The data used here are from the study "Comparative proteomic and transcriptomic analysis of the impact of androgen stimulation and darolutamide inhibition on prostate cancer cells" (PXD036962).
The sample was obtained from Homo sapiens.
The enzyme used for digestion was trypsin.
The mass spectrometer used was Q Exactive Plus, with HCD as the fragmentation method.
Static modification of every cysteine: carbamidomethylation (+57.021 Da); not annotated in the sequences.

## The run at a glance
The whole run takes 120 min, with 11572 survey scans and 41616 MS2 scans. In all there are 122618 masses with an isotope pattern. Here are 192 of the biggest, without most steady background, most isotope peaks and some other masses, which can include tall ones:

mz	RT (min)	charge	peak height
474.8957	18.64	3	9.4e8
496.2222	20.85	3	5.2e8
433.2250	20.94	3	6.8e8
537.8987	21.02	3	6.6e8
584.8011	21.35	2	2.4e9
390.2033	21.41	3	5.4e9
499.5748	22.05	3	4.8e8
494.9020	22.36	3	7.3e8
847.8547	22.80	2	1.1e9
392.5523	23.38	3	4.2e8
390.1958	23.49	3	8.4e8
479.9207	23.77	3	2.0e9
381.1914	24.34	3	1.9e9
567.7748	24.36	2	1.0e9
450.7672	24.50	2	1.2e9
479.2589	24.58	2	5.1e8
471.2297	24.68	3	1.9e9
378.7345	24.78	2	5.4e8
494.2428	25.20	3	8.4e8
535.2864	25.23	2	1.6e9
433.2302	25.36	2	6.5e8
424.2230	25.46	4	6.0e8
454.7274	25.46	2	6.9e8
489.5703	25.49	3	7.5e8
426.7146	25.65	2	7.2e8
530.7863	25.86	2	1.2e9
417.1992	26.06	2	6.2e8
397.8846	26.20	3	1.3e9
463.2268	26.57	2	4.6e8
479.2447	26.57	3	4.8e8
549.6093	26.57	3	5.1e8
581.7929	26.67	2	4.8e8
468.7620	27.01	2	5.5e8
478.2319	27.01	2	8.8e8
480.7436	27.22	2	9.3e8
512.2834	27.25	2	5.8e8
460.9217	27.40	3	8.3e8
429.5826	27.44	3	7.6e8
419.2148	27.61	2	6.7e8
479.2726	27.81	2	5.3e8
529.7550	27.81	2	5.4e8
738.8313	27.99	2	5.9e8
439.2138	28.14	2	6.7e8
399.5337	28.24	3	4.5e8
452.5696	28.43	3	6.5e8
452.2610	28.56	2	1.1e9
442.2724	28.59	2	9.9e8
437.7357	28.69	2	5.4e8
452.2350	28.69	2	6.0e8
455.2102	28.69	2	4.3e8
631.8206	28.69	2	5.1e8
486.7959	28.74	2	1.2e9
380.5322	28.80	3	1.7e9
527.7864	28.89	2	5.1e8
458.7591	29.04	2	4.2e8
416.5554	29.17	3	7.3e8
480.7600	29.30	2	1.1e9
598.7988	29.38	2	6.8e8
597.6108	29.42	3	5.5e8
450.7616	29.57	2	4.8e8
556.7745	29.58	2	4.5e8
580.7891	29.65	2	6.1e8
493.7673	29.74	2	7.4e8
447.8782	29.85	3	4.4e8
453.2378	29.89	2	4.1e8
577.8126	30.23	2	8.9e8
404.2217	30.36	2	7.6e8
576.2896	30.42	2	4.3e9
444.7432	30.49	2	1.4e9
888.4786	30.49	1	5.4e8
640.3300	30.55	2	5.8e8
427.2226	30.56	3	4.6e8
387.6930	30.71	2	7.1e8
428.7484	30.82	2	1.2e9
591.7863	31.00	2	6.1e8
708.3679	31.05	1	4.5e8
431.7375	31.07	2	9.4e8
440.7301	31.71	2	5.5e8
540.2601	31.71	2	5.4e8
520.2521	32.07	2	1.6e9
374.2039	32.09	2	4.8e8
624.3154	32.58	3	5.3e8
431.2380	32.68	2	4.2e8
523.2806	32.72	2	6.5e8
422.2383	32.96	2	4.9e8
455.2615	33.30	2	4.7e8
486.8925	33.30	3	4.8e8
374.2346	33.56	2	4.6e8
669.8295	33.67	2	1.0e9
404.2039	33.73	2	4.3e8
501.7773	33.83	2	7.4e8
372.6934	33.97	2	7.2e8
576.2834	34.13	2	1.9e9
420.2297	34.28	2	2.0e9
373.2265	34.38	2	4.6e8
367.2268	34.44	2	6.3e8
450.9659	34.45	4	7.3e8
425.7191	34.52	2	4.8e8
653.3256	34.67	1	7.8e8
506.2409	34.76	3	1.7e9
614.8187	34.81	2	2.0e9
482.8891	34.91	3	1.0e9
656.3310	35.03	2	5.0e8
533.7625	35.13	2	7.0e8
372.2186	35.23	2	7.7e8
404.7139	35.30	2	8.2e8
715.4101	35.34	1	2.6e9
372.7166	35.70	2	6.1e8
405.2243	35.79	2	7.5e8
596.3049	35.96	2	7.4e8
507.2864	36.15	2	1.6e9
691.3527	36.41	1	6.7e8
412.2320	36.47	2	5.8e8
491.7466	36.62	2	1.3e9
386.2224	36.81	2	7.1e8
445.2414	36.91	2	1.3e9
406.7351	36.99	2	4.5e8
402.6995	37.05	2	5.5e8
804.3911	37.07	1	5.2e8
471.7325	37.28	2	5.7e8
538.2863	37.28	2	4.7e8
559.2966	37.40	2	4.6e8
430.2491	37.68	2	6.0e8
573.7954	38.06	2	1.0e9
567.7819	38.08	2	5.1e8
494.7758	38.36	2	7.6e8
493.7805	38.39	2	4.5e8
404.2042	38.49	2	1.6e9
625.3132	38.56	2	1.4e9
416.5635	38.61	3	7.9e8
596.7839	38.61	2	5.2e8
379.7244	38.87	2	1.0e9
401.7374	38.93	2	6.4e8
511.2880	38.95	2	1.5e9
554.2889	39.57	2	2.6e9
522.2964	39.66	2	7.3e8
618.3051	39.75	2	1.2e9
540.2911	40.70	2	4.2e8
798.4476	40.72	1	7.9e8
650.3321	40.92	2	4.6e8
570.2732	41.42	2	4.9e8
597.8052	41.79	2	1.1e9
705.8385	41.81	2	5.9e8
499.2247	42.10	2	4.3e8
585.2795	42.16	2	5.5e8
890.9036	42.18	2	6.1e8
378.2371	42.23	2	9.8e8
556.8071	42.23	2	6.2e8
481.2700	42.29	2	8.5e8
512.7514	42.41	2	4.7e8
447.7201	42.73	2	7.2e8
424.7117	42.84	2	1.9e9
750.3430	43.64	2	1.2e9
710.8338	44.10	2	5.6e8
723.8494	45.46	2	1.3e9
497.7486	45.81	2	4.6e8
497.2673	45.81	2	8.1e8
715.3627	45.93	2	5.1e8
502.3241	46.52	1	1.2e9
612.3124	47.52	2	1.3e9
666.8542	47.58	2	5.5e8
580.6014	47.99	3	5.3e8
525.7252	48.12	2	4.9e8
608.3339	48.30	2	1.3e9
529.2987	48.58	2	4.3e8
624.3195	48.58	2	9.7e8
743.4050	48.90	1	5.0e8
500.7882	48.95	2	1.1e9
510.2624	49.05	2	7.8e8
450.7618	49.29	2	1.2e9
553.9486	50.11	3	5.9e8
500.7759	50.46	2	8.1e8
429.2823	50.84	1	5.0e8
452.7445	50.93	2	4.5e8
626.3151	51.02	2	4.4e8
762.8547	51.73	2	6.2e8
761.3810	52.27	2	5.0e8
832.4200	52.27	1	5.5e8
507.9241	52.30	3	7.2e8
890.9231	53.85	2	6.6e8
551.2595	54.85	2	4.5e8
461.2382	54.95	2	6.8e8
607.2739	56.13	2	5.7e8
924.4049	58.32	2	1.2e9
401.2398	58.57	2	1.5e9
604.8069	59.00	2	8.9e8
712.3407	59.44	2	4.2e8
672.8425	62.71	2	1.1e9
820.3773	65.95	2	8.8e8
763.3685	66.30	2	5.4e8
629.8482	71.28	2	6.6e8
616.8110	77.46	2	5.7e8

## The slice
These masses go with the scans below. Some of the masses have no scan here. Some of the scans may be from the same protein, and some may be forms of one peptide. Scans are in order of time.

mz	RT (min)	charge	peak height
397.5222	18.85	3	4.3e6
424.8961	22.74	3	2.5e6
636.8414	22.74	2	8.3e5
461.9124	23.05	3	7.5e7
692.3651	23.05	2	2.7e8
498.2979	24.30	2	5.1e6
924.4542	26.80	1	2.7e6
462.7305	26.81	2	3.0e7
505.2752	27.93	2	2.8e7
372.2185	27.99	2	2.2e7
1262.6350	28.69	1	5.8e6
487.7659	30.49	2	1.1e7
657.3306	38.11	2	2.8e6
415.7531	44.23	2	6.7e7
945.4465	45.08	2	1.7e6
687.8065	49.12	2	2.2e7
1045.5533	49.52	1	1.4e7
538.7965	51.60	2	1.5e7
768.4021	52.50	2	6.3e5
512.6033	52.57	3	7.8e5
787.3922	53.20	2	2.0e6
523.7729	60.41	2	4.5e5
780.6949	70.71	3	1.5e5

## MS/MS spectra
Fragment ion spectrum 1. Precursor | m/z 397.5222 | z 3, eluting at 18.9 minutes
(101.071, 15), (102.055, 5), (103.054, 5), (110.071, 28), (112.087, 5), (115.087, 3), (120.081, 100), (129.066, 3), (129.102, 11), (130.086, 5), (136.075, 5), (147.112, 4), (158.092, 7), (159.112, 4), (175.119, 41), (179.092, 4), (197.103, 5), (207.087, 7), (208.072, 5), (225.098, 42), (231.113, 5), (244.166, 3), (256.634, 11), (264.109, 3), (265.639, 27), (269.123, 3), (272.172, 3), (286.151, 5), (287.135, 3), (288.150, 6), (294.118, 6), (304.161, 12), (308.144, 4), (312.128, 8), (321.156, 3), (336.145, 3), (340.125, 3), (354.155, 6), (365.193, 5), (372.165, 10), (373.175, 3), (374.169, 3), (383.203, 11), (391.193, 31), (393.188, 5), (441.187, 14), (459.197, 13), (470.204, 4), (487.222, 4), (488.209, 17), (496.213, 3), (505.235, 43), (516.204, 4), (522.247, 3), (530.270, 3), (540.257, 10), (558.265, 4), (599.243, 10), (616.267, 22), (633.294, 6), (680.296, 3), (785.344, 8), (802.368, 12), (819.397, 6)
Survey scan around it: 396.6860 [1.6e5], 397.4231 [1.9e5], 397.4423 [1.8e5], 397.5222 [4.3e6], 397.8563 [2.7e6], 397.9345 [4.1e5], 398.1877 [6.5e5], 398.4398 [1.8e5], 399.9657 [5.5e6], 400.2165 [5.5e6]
ID: FSHSVQNSER (confidence 0.99)
Identified fragments: 175.119 [y1] | 304.161 [y2] | 391.193 [y3] | 505.235 [y4] | 633.294 [y5] | 819.397 [y7] | 522.247 [y9 2+] | 372.165 [b3] | 459.197 [b4] | 558.265 [b5] | 158.092 [y1-NH3] | 286.151 [y2-H2O] | 287.135 [y2-NH3] | 374.169 [y3-NH3] | 487.222 [y4-H2O] | 488.209 [y4-NH3] | 616.267 [y5-NH3] | 308.144 [y5-H2O 2+] | 802.368 [y7-NH3] | 354.155 [b3-H2O] | 441.187 [b4-H2O] | 540.257 [b5-H2O] | 530.270 [a5] | 197.103 [int. SH-CO] | 207.087 [int. SH-H2O] | 225.098 [int. SH] | 294.118 [int. SHS-H2O] | 312.128 [int. SHS] | 101.071 [immonium Q] | 102.055 [immonium E] | 110.071 [immonium H] | 112.087 [immonium R-NH3] | 120.081 [immonium F]

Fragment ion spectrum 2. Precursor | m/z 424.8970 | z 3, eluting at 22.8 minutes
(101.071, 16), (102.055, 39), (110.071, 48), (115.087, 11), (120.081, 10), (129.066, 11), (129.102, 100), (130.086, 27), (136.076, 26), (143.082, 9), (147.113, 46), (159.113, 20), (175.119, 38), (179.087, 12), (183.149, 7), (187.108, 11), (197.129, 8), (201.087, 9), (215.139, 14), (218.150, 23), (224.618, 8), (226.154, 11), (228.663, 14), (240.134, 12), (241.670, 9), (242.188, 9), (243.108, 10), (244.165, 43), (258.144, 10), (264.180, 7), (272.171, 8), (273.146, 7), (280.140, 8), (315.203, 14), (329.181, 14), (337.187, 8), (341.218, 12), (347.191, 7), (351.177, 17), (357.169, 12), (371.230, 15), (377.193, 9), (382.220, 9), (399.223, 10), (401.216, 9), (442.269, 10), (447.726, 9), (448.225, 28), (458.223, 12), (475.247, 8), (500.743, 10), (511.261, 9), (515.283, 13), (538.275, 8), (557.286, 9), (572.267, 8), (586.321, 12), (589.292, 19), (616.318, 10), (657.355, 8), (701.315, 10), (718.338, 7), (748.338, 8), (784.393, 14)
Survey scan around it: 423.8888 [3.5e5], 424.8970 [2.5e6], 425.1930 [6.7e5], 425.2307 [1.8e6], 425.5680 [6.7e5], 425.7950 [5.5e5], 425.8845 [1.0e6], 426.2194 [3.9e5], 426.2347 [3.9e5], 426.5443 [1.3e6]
ID: AAHAPPAAAAEAPK (confidence 0.99)
Identified fragments: 147.113 [y1] | 244.165 [y2] | 315.203 [y3] | 515.283 [y5] | 258.144 [y5 2+] | 586.321 [y6] | 657.355 [y7] | 329.181 [y7 2+] | 401.216 [y13 3+] | 143.082 [b2] | 280.140 [b3] | 351.177 [b4] | 448.225 [b5] | 224.618 [b5 2+] | 273.146 [b6 2+] | 616.318 [b7] | 129.102 [y1-H2O] | 130.086 [y1-NH3] | 226.154 [y2-H2O] | 557.286 [y12-NH3 2+] | 115.087 [a2] | 240.134 [int. PAA] | 337.187 [int. APPA] | 377.193 [int. AHAP] | 102.055 [immonium E] | 110.071 [immonium H]

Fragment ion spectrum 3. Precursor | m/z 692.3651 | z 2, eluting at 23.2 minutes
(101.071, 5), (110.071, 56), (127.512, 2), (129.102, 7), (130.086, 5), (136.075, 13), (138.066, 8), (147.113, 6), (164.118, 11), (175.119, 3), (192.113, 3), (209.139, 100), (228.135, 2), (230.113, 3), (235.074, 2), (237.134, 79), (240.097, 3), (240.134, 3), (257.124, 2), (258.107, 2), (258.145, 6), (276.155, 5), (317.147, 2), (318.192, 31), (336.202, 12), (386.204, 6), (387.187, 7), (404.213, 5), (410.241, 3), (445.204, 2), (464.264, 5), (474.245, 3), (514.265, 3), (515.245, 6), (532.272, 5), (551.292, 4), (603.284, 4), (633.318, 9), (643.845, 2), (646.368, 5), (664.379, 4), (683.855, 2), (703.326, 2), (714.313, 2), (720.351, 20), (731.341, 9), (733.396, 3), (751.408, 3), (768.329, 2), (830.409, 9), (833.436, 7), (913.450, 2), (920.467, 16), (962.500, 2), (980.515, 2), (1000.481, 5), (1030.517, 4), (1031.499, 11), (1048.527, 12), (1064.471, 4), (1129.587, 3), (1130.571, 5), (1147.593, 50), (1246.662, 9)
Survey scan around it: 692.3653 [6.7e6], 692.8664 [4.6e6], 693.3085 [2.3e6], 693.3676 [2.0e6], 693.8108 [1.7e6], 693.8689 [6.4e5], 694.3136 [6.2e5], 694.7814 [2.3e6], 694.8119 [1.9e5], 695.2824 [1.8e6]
ID: HVVQSISTQQEK (confidence 0.99)
Identified fragments: 147.113 [y1] | 276.155 [y2] | 404.213 [y3] | 532.272 [y4] | 633.318 [y5] | 720.351 [y6] | 833.436 [y7] | 920.467 [y8] | 1048.527 [y9] | 1147.593 [y10] | 1246.662 [y11] | 237.134 [b2] | 336.202 [b3] | 464.264 [b4] | 551.292 [b5] | 664.379 [b6] | 751.408 [b7] | 980.515 [b9] | 129.102 [y1-H2O] | 130.086 [y1-NH3] | 258.145 [y2-H2O] | 386.204 [y3-H2O] | 387.187 [y3-NH3] | 514.265 [y4-H2O] | 515.245 [y4-NH3] | 703.326 [y6-NH3] | 1030.517 [y9-H2O] | 1031.499 [y9-NH3] | 1129.587 [y10-H2O] | 1130.571 [y10-NH3] | 318.192 [b3-H2O] | 646.368 [b6-H2O] | 733.396 [b7-H2O] | 962.500 [b9-H2O] | 209.139 [a2] | 683.855 [precursor-NH3 2+] | 228.135 [int. VQ] | 230.113 [int. TQ] | 240.097 [int. QE-H2O] | 257.124 [int. QQ] | 258.107 [int. QE] | 317.147 [int. STQ] | 445.204 [int. STQQ] | 101.071 [immonium Q] | 110.071 [immonium H]

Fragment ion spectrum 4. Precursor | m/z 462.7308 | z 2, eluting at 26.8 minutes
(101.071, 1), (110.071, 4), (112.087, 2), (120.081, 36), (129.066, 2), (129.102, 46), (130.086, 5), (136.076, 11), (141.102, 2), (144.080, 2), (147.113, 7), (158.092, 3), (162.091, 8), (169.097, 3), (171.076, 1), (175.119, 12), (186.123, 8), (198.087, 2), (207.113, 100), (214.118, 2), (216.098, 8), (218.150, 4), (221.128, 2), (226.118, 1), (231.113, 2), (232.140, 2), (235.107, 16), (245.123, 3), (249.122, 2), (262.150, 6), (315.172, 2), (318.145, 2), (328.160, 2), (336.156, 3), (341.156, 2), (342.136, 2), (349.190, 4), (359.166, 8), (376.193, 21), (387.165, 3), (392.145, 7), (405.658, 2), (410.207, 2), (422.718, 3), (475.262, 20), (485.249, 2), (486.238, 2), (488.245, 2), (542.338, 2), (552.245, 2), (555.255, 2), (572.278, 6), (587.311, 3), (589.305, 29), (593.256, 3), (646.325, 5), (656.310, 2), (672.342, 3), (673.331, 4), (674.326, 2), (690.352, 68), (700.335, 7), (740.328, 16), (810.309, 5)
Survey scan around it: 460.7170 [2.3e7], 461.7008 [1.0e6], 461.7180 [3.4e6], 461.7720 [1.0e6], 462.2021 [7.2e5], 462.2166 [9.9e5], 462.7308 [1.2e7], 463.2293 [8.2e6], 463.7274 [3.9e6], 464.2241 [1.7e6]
ID: SFTNVNSR (confidence 0.99)
Identified fragments: 175.119 [y1] | 262.150 [y2] | 376.193 [y3] | 475.262 [y4] | 589.305 [y5] | 690.352 [y6] | 235.107 [b2] | 336.156 [b3] | 158.092 [y1-NH3] | 245.123 [y2-NH3] | 359.166 [y3-NH3] | 572.278 [y5-NH3] | 672.342 [y6-H2O] | 673.331 [y6-NH3] | 410.207 [y7-H2O 2+] | 318.145 [b3-H2O] | 207.113 [a2] | 186.123 [int. NV-CO] | 198.087 [int. TN-H2O] | 214.118 [int. NV] | 216.098 [int. TN] | 221.128 [int. FT-CO] | 231.113 [int. FT-H2O] | 249.122 [int. FT] | 328.160 [int. NVN] | 112.087 [immonium R-NH3] | 120.081 [immonium F]

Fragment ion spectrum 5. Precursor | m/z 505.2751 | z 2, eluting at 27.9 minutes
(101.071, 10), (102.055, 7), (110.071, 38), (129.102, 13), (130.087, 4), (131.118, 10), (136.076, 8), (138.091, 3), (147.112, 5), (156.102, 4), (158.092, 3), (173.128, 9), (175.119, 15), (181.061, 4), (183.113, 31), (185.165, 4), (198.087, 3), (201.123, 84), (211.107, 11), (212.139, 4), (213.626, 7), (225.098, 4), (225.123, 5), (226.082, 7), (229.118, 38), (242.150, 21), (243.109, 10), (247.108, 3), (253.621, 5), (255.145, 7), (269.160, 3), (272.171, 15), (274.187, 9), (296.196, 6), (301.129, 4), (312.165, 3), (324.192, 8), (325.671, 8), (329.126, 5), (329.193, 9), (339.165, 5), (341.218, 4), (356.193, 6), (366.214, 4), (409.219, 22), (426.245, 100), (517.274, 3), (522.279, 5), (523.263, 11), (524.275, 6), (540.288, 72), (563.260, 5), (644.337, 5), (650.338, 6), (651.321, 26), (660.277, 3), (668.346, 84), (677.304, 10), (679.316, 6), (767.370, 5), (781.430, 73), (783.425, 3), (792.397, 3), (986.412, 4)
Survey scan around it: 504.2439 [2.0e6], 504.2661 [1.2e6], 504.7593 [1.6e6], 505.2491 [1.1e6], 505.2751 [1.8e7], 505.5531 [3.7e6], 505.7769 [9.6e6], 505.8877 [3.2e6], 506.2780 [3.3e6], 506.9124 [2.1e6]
ID: EVIQNPGPR (confidence 0.99)
Identified fragments: 175.119 [y1] | 272.171 [y2] | 329.193 [y3] | 426.245 [y4] | 213.626 [y4 2+] | 540.288 [y5] | 668.346 [y6] | 781.430 [y7] | 229.118 [b2] | 158.092 [y1-NH3] | 255.145 [y2-NH3] | 312.165 [y3-NH3] | 409.219 [y4-NH3] | 523.263 [y5-NH3] | 651.321 [y6-NH3] | 211.107 [b2-H2O] | 324.192 [b3-H2O] | 102.055 [a1] | 201.123 [a2] | 242.150 [int. IQ] | 243.109 [int. QN] | 341.218 [int. VIQ] | 356.193 [int. IQN] | 101.071 [immonium Q]

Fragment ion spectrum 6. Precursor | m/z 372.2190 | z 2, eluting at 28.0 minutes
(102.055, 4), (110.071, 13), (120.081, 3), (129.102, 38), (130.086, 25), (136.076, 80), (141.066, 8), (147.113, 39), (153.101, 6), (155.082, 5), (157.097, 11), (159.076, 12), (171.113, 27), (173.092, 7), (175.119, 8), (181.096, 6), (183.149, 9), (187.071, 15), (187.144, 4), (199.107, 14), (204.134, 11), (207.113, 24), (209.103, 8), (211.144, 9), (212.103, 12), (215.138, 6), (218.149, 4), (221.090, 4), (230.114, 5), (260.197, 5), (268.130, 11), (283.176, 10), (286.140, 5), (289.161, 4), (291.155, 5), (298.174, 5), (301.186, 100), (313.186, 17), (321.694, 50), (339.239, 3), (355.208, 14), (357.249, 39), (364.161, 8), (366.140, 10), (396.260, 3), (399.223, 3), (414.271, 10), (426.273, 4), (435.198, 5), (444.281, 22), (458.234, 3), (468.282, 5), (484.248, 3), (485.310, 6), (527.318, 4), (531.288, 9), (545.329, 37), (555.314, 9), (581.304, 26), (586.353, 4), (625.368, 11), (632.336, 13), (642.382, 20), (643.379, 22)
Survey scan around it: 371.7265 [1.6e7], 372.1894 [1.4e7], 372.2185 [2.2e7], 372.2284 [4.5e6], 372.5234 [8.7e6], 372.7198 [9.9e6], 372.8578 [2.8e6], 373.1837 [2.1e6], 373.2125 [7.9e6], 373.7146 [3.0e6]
ID: TPTSPLK (confidence 0.60) / TPTSPIK (confidence 0.40)
Identified fragments, taking the likeliest candidate: 147.113 [y1] | 260.197 [y2] | 357.249 [y3] | 444.281 [y4] | 545.329 [y5] | 642.382 [y6] | 321.694 [y6 2+] | 199.107 [b2] | 129.102 [y1-H2O] | 130.086 [y1-NH3] | 339.239 [y3-H2O] | 426.273 [y4-H2O] | 527.318 [y5-H2O] | 181.096 [b2-H2O] | 171.113 [a2] | 268.130 [int. PTS-H2O] | 286.140 [int. PTS] | 298.174 [int. SPL] | 399.223 [int. TSPL]

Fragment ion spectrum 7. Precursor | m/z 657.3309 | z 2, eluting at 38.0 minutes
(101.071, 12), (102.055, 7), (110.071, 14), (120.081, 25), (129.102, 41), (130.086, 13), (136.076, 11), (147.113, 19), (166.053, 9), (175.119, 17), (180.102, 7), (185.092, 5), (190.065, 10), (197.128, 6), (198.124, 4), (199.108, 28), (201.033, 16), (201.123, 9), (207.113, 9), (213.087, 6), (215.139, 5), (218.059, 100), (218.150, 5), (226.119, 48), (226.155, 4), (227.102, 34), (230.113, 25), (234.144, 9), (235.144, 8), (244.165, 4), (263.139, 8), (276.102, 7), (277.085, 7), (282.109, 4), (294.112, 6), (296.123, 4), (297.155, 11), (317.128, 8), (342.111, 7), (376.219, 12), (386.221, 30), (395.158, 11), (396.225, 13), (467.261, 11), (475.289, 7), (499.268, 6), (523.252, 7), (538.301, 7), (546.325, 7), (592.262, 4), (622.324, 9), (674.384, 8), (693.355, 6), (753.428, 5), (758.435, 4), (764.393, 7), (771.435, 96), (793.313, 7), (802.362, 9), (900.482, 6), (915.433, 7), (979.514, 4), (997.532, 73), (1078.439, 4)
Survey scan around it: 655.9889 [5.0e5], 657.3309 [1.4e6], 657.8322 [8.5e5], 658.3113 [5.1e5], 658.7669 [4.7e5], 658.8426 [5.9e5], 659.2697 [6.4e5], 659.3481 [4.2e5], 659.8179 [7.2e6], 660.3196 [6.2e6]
ID: GCVPEPGAAVAASK (confidence 0.99)
Identified fragments: 147.113 [y1] | 234.144 [y2] | 376.219 [y4] | 475.289 [y5] | 546.325 [y6] | 674.384 [y8] | 771.435 [y9] | 386.221 [y9 2+] | 900.482 [y10] | 997.532 [y11] | 499.268 [y11 2+] | 218.059 [b2] | 317.128 [b3] | 129.102 [y1-H2O] | 130.086 [y1-NH3] | 753.428 [y9-H2O] | 979.514 [y11-H2O] | 190.065 [a2] | 197.128 [int. VP] | 199.108 [int. PE-CO] | 226.119 [int. PGA] | 227.102 [int. PE] | 230.113 [int. AAS] | 297.155 [int. PGAA] | 396.225 [int. PGAAV] | 467.261 [int. PGAAVA] | 523.252 [int. PEPGAA] | 102.055 [immonium E]

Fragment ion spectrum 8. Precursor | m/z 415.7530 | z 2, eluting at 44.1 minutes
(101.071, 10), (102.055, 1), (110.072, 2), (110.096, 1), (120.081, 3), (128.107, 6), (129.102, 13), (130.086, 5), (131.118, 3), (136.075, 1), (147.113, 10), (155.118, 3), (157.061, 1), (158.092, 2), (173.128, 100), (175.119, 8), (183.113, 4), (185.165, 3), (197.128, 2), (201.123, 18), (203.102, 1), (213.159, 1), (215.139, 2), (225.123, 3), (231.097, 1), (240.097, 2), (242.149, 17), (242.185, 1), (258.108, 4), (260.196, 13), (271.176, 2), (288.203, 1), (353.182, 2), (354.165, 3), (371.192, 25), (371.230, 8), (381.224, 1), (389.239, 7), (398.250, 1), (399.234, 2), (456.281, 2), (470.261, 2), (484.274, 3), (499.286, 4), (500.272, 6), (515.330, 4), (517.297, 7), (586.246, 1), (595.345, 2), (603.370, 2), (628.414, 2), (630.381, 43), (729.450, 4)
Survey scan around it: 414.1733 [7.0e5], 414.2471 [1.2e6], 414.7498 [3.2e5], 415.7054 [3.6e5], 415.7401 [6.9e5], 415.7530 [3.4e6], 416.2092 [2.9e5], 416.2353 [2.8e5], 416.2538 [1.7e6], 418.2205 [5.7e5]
ID: TVLQEIK (confidence 0.50) / TVLQELK (confidence 0.50)
Identified fragments, taking the likeliest candidate: 147.113 [y1] | 260.196 [y2] | 389.239 [y3] | 517.297 [y4] | 630.381 [y5] | 729.450 [y6] | 201.123 [b2] | 129.102 [y1-H2O] | 130.086 [y1-NH3] | 242.185 [y2-H2O] | 371.230 [y3-H2O] | 499.286 [y4-H2O] | 500.272 [y4-NH3] | 183.113 [b2-H2O] | 173.128 [a2] | 185.165 [int. VL-CO] | 213.159 [int. VL] | 240.097 [int. QE-H2O] | 242.149 [int. LQ] | 258.108 [int. QE] | 353.182 [int. LQE-H2O] | 371.192 [int. LQE] | 470.261 [int. VLQE] | 484.274 [int. LQEI] | 101.071 [immonium Q] | 102.055 [immonium E]

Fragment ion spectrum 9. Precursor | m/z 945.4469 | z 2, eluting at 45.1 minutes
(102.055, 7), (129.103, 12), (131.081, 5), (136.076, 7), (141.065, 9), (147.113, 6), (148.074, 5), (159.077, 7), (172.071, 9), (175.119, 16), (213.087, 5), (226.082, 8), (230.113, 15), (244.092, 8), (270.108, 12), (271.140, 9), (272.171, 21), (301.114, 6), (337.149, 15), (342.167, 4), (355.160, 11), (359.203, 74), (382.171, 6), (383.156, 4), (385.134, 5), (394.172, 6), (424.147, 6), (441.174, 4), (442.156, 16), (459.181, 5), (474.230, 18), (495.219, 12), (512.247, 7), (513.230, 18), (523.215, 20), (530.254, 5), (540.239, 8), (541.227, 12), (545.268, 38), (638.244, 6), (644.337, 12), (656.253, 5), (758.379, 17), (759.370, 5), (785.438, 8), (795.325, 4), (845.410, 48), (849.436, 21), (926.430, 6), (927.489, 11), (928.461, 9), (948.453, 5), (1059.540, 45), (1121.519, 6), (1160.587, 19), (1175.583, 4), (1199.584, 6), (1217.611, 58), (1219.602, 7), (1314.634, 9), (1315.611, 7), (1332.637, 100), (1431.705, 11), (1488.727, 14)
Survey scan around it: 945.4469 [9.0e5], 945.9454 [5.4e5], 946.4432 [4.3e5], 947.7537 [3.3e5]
ID: GTENGVN(+0.98)GTLTSNVADSPR (confidence 0.99)
Identified fragments: 175.119 [y1] | 272.171 [y2] | 359.203 [y3] | 474.230 [y4] | 545.268 [y5] | 644.337 [y6] | 758.379 [y7] | 845.410 [y8] | 1059.540 [y10] | 1160.587 [y11] | 1217.611 [y12] | 1332.637 [y13] | 1431.705 [y14] | 1488.727 [y15] | 159.077 [b2] | 459.181 [b5] | 1314.634 [y13-H2O] | 1315.611 [y13-NH3] | 141.065 [b2-H2O] | 270.108 [b3-H2O] | 385.134 [b4-NH3] | 441.174 [b5-H2O] | 442.156 [b5-NH3] | 540.239 [b6-H2O] | 541.227 [b6-NH3] | 656.253 [b7-NH3] | 131.081 [a2] | 172.071 [int. NG] | 226.082 [int. EN-H2O] | 244.092 [int. EN] | 271.140 [int. NGV] | 301.114 [int. ENG] | 102.055 [immonium E]

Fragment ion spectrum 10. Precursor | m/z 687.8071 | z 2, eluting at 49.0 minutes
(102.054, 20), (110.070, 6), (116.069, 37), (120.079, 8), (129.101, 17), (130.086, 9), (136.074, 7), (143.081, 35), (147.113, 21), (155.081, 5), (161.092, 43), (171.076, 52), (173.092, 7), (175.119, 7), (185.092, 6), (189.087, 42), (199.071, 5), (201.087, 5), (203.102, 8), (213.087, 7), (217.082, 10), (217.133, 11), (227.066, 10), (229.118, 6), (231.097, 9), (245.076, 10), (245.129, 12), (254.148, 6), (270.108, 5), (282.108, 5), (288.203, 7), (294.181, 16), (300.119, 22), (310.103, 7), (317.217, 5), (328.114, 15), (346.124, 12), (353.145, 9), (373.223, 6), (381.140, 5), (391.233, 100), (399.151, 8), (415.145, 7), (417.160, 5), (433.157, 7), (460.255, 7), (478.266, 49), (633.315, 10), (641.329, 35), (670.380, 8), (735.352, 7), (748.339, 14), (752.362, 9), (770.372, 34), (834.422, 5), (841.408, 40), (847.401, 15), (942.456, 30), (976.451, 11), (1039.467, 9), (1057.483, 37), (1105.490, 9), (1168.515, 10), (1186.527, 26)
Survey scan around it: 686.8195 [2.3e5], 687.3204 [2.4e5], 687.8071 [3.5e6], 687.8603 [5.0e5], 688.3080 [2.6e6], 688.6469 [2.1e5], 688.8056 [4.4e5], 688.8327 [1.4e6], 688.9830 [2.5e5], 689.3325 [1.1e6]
ID: STEDTAEYSPFK (confidence 0.99)
Identified fragments: 147.113 [y1] | 294.181 [y2] | 391.233 [y3] | 478.266 [y4] | 641.329 [y5] | 770.372 [y6] | 841.408 [y7] | 942.456 [y8] | 1057.483 [y9] | 1186.527 [y10] | 189.087 [b2] | 433.157 [b4] | 129.101 [y1-H2O] | 130.086 [y1-NH3] | 373.223 [y3-H2O] | 460.255 [y4-H2O] | 752.362 [y6-H2O] | 1039.467 [y9-H2O] | 1168.515 [y10-H2O] | 171.076 [b2-H2O] | 300.119 [b3-H2O] | 415.145 [b4-H2O] | 161.092 [a2] | 155.081 [int. TA-H2O] | 173.092 [int. TA] | 185.092 [int. SP] | 199.071 [int. DT-H2O] | 201.087 [int. AE] | 203.102 [int. TE-CO] | 213.087 [int. TE-H2O] | 217.082 [int. DT] | 217.133 [int. PF-CO] | 227.066 [int. ED-H2O] | 231.097 [int. TE] | 245.076 [int. ED] | 245.129 [int. PF] | 328.114 [int. TED-H2O] | 346.124 [int. TED] | 417.160 [int. EDTA] | 102.054 [immonium E] | 120.079 [immonium F] | 136.074 [immonium Y]

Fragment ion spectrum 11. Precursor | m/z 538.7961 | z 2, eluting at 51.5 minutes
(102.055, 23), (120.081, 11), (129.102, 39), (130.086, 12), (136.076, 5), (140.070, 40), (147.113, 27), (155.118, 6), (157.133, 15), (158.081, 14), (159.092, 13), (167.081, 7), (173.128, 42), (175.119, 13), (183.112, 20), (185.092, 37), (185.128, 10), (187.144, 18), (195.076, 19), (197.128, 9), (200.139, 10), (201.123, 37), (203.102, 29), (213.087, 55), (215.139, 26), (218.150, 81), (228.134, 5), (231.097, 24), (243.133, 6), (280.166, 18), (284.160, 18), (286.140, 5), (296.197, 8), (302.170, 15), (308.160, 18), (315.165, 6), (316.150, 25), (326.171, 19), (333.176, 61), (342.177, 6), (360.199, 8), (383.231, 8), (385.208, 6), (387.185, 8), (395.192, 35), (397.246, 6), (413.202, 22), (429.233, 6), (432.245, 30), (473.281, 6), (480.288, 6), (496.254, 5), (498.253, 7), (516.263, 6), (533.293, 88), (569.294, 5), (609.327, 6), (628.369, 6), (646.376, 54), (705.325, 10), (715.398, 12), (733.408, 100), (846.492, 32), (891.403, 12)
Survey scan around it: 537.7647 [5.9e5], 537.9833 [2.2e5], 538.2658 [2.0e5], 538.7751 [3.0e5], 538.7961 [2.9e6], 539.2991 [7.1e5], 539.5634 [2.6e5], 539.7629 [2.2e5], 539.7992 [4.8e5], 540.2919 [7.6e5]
ID: ETLSLTVDAK (confidence 0.99)
Identified fragments: 147.113 [y1] | 218.150 [y2] | 333.176 [y3] | 432.245 [y4] | 533.293 [y5] | 646.376 [y6] | 733.408 [y7] | 846.492 [y8] | 231.097 [b2] | 129.102 [y1-H2O] | 130.086 [y1-NH3] | 200.139 [y2-H2O] | 201.123 [y2-NH3] | 315.165 [y3-H2O] | 316.150 [y3-NH3] | 516.263 [y5-NH3] | 628.369 [y6-H2O] | 715.398 [y7-H2O] | 213.087 [b2-H2O] | 326.171 [b3-H2O] | 413.202 [b4-H2O] | 102.055 [a1] | 203.102 [a2] | 187.144 [int. TL-CO] | 197.128 [int. TL-H2O] | 215.139 [int. TL] | 284.160 [int. TLS-H2O] | 286.140 [int. VDA] | 302.170 [int. TLS] | 387.185 [int. TVDA] | 429.233 [int. LTVD]

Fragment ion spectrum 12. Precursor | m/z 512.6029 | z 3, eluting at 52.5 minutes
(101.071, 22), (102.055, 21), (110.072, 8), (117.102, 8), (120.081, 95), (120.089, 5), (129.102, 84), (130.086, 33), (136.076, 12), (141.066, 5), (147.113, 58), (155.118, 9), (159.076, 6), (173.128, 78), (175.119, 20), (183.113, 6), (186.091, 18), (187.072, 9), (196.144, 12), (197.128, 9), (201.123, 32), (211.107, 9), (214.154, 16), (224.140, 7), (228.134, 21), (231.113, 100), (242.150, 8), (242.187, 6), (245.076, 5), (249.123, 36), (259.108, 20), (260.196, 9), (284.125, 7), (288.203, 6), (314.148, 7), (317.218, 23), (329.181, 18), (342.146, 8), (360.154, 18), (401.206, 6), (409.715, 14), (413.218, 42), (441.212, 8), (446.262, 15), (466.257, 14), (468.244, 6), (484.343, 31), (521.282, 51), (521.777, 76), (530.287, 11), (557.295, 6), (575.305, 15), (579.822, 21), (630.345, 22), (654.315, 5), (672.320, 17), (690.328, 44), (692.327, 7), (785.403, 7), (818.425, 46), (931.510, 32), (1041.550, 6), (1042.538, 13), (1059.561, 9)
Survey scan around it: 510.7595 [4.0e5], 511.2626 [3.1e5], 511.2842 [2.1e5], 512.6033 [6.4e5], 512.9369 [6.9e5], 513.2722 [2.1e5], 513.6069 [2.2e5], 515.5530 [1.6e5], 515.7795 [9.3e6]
ID: EFTVQIKDEEGLK (confidence 0.99)
Identified fragments: 147.113 [y1] | 260.196 [y2] | 317.218 [y3] | 446.262 [y4] | 575.305 [y5] | 690.328 [y6] | 818.425 [y7] | 409.715 [y7 2+] | 931.510 [y8] | 466.257 [y8 2+] | 1059.561 [y9] | 530.287 [y9 2+] | 579.822 [y10 2+] | 630.345 [y11 2+] | 129.102 [y1-H2O] | 130.086 [y1-NH3] | 242.187 [y2-H2O] | 557.295 [y5-H2O] | 672.320 [y6-H2O] | 401.206 [y7-NH3 2+] | 1041.550 [y9-H2O] | 1042.538 [y9-NH3] | 521.282 [y9-H2O 2+] | 521.777 [y9-NH3 2+] | 259.108 [b2-H2O] | 360.154 [b3-H2O] | 102.055 [a1] | 249.123 [a2] | 159.076 [int. EG-CO] | 173.128 [int. TV-CO] | 183.113 [int. TV-H2O] | 187.072 [int. EG] | 201.123 [int. TV] | 214.154 [int. QI-CO] | 228.134 [int. VQ] | 242.150 [int. QI] | 245.076 [int. DE] | 329.181 [int. TVQ] | 101.071 [immonium Q] | 120.081 [immonium F]

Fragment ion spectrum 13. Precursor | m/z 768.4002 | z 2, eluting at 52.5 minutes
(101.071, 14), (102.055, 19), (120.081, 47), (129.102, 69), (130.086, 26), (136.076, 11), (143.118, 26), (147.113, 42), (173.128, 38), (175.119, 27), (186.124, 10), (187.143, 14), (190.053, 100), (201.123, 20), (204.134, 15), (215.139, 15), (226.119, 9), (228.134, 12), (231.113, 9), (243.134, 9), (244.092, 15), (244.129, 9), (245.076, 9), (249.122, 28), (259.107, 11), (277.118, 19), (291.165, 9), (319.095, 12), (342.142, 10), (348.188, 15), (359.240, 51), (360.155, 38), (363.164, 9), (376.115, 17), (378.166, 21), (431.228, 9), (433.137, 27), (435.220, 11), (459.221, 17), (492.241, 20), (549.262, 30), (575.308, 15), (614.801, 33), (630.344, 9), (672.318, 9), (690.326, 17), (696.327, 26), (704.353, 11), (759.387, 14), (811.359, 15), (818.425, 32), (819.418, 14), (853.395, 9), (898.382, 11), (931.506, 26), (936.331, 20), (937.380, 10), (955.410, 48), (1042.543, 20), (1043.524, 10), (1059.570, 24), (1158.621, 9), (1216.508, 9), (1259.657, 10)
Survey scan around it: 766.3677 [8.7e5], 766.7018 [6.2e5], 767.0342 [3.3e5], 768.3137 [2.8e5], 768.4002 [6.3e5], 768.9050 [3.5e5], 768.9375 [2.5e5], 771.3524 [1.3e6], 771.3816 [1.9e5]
The same neutral mass as scan 12, at another charge and at about the same time. Recurring here: that scan's y1, y5, y6, y7, y8, y9 and y11 2+.
ID: EFTVQIKDEEGLK (confidence 0.98)
Identified fragments: 147.113 [y1] | 575.308 [y5] | 690.326 [y6] | 818.425 [y7] | 931.506 [y8] | 1059.570 [y9] | 1158.621 [y10] | 630.344 [y11 2+] | 277.118 [b2] | 378.166 [b3] | 129.102 [y1-H2O] | 130.086 [y1-NH3] | 672.318 [y6-H2O] | 1042.543 [y9-NH3] | 259.107 [b2-H2O] | 360.155 [b3-H2O] | 459.221 [b4-H2O] | 102.055 [a1] | 249.122 [a2] | 759.387 [precursor-H2O 2+] | 101.071 [immonium Q] | 120.081 [immonium F]

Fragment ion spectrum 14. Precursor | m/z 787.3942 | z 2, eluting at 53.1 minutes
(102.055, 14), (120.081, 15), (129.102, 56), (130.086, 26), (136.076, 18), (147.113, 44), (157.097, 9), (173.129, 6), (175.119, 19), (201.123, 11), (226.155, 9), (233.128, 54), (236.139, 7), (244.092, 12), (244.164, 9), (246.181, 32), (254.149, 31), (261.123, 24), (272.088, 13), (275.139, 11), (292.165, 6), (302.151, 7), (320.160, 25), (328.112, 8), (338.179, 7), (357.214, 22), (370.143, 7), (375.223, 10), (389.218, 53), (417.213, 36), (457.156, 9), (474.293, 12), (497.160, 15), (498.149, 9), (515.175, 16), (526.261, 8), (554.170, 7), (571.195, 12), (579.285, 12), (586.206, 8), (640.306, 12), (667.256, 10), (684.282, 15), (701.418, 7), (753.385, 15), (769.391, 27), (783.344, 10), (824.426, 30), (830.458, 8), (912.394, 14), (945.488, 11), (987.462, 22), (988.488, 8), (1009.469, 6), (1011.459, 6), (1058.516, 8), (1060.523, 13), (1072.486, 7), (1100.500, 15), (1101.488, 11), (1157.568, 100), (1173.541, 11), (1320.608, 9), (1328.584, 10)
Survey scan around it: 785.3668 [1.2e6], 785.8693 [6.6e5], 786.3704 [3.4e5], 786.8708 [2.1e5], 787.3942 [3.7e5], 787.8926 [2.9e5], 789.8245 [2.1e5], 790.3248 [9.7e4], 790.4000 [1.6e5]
ID: (+27.99)-KPYPDDENLVEVK (confidence 0.75) / K(+27.99)PYPDDENLVEVK (confidence 0.10)
Identified fragments, taking the likeliest candidate: 147.113 [y1] | 246.181 [y2] | 375.223 [y3] | 474.293 [y4] | 701.418 [y6] | 830.458 [y7] | 945.488 [y8] | 1060.523 [y9] | 1157.568 [y10] | 579.285 [y10 2+] | 157.097 [b1] | 254.149 [b2] | 417.213 [b3] | 130.086 [y1-NH3] | 357.214 [y3-H2O] | 236.139 [b2-H2O] | 129.102 [a1] | 226.155 [a2] | 389.218 [a3] | 233.128 [int. PY-CO] | 244.092 [int. EN] | 261.123 [int. PY] | 328.112 [int. PDD] | 457.156 [int. PDDE] | 571.195 [int. PDDEN] | 684.282 [int. PDDENL] | 102.055 [immonium E] | 136.076 [immonium Y]

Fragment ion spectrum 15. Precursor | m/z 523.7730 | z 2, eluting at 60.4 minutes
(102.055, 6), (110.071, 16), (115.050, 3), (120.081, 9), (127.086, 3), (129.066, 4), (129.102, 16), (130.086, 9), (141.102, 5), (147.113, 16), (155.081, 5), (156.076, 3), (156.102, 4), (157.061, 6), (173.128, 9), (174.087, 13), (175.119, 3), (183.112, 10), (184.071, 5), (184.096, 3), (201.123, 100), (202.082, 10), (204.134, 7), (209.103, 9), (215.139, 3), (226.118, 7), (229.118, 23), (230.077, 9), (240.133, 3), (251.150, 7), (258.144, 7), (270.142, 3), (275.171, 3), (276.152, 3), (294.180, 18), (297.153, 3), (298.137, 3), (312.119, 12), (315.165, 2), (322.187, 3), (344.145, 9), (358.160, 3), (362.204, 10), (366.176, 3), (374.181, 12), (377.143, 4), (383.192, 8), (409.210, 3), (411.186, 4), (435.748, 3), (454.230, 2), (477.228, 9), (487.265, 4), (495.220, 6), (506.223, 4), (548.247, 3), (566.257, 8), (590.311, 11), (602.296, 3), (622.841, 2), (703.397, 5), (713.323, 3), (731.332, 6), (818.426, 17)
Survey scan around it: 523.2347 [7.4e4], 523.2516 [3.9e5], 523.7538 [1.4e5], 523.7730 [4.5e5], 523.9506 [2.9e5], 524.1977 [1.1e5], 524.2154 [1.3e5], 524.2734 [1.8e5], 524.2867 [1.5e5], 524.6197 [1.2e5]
ID: DIDILN(+0.98)SAGK (confidence 0.99)
Identified fragments: 147.113 [y1] | 204.134 [y2] | 275.171 [y3] | 362.204 [y4] | 477.228 [y5] | 590.311 [y6] | 703.397 [y7] | 818.426 [y8] | 229.118 [b2] | 344.145 [b3] | 129.102 [y1-H2O] | 130.086 [y1-NH3] | 258.144 [y3-NH3] | 201.123 [a2] | 129.066 [int. AG]

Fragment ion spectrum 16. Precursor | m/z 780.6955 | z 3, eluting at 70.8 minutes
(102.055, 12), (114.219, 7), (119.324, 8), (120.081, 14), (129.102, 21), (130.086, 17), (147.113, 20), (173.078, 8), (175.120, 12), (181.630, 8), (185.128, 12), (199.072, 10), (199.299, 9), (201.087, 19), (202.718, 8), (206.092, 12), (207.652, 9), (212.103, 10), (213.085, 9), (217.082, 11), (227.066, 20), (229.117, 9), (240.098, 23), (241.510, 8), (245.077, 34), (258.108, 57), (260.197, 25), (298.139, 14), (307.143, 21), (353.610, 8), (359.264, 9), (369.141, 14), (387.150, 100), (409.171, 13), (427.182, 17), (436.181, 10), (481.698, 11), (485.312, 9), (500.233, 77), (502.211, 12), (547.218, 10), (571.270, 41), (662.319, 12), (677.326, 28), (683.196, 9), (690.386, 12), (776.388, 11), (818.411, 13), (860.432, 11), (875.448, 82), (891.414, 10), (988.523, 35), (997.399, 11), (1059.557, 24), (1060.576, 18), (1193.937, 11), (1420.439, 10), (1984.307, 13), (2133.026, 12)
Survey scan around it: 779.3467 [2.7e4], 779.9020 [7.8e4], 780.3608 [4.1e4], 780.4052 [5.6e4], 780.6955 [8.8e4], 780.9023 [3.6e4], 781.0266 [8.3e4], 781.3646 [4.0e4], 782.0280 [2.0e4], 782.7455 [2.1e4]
ID: EDVTLKELM(+15.99)DEEDVLQECK as its M+1 isotope (confidence 0.90)
Identified fragments: 147.113 [y1] | 307.143 [y2] | 436.181 [y3] | 677.326 [y5] | 776.388 [y6] | 891.414 [y7] | 245.077 [b2] | 129.102 [y1-H2O] | 130.086 [y1-NH3] | 547.218 [y4-NH3] | 227.066 [b2-H2O] | 427.182 [b4-H2O] | 102.055 [a1] | 217.082 [a2]

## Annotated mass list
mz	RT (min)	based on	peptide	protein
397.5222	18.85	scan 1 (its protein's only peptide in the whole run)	FSHSVQNSER	AVL9 (rests on one peptide)
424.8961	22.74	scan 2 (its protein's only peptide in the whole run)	AAHAPPAAAAEAPK	ZNF865 (rests on one peptide)
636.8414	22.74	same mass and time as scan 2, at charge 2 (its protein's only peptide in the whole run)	AAHAPPAAAAEAPK	ZNF865 (rests on one peptide)
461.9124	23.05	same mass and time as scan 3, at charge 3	HVVQSISTQQEK	ATP5PB
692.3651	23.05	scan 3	HVVQSISTQQEK	ATP5PB
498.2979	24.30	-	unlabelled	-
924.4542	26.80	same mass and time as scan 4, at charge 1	SFTNVNSR	AR
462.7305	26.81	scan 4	SFTNVNSR	AR
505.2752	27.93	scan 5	EVIQNPGPR	AR
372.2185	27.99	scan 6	TPTSPLK (I or L uncertain)	SMARCA5 (or a close relative)
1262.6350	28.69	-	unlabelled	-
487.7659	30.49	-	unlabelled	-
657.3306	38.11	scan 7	GCVPEPGAAVAASK	AR
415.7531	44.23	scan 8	TVLQEIK (I or L uncertain)	STAU2 (or a close relative)
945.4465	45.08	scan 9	GTENGVN(+0.98)GTLTSNVADSPR	TRAM1
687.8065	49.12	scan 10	STEDTAEYSPFK	AR
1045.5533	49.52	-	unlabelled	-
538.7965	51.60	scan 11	ETLSLTVDAK	PPP6R3
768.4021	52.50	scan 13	EFTVQIKDEEGLK	CHD8
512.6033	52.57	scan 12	EFTVQIKDEEGLK	CHD8
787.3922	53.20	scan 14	(+27.99)-KPYPDDENLVEVK (site uncertain)	NPEPPS (or a close relative)
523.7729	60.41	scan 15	DIDILN(+0.98)SAGK	SMARCA5
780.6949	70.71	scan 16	EDVTLKELM(+15.99)DEEDVLQECK as its M+1 isotope	PPP6R3

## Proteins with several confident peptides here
- Scans 4, 5, 7 and 10: 4 peptides of Androgen receptor (AR, P10275). These scans cover residues 32-40, 130-143, 302-313 and 754-761 of its 920 residues.
- Scans 6 and 15: 2 peptides of SWI/SNF-related matrix-associated actin-dependent regulator of chromatin subfamily A member 5 (SMARCA5, O60264). These scans cover residues 113-119 and 431-440 of its 1052 residues. 1 of the peptides could also come from a close relative.
- Scans 11 and 16: 2 peptides of Serine/threonine-protein phosphatase 6 regulatory subunit 3 (PPP6R3, Q5H9R7). These scans cover residues 20-38 and 800-809 of its 873 residues.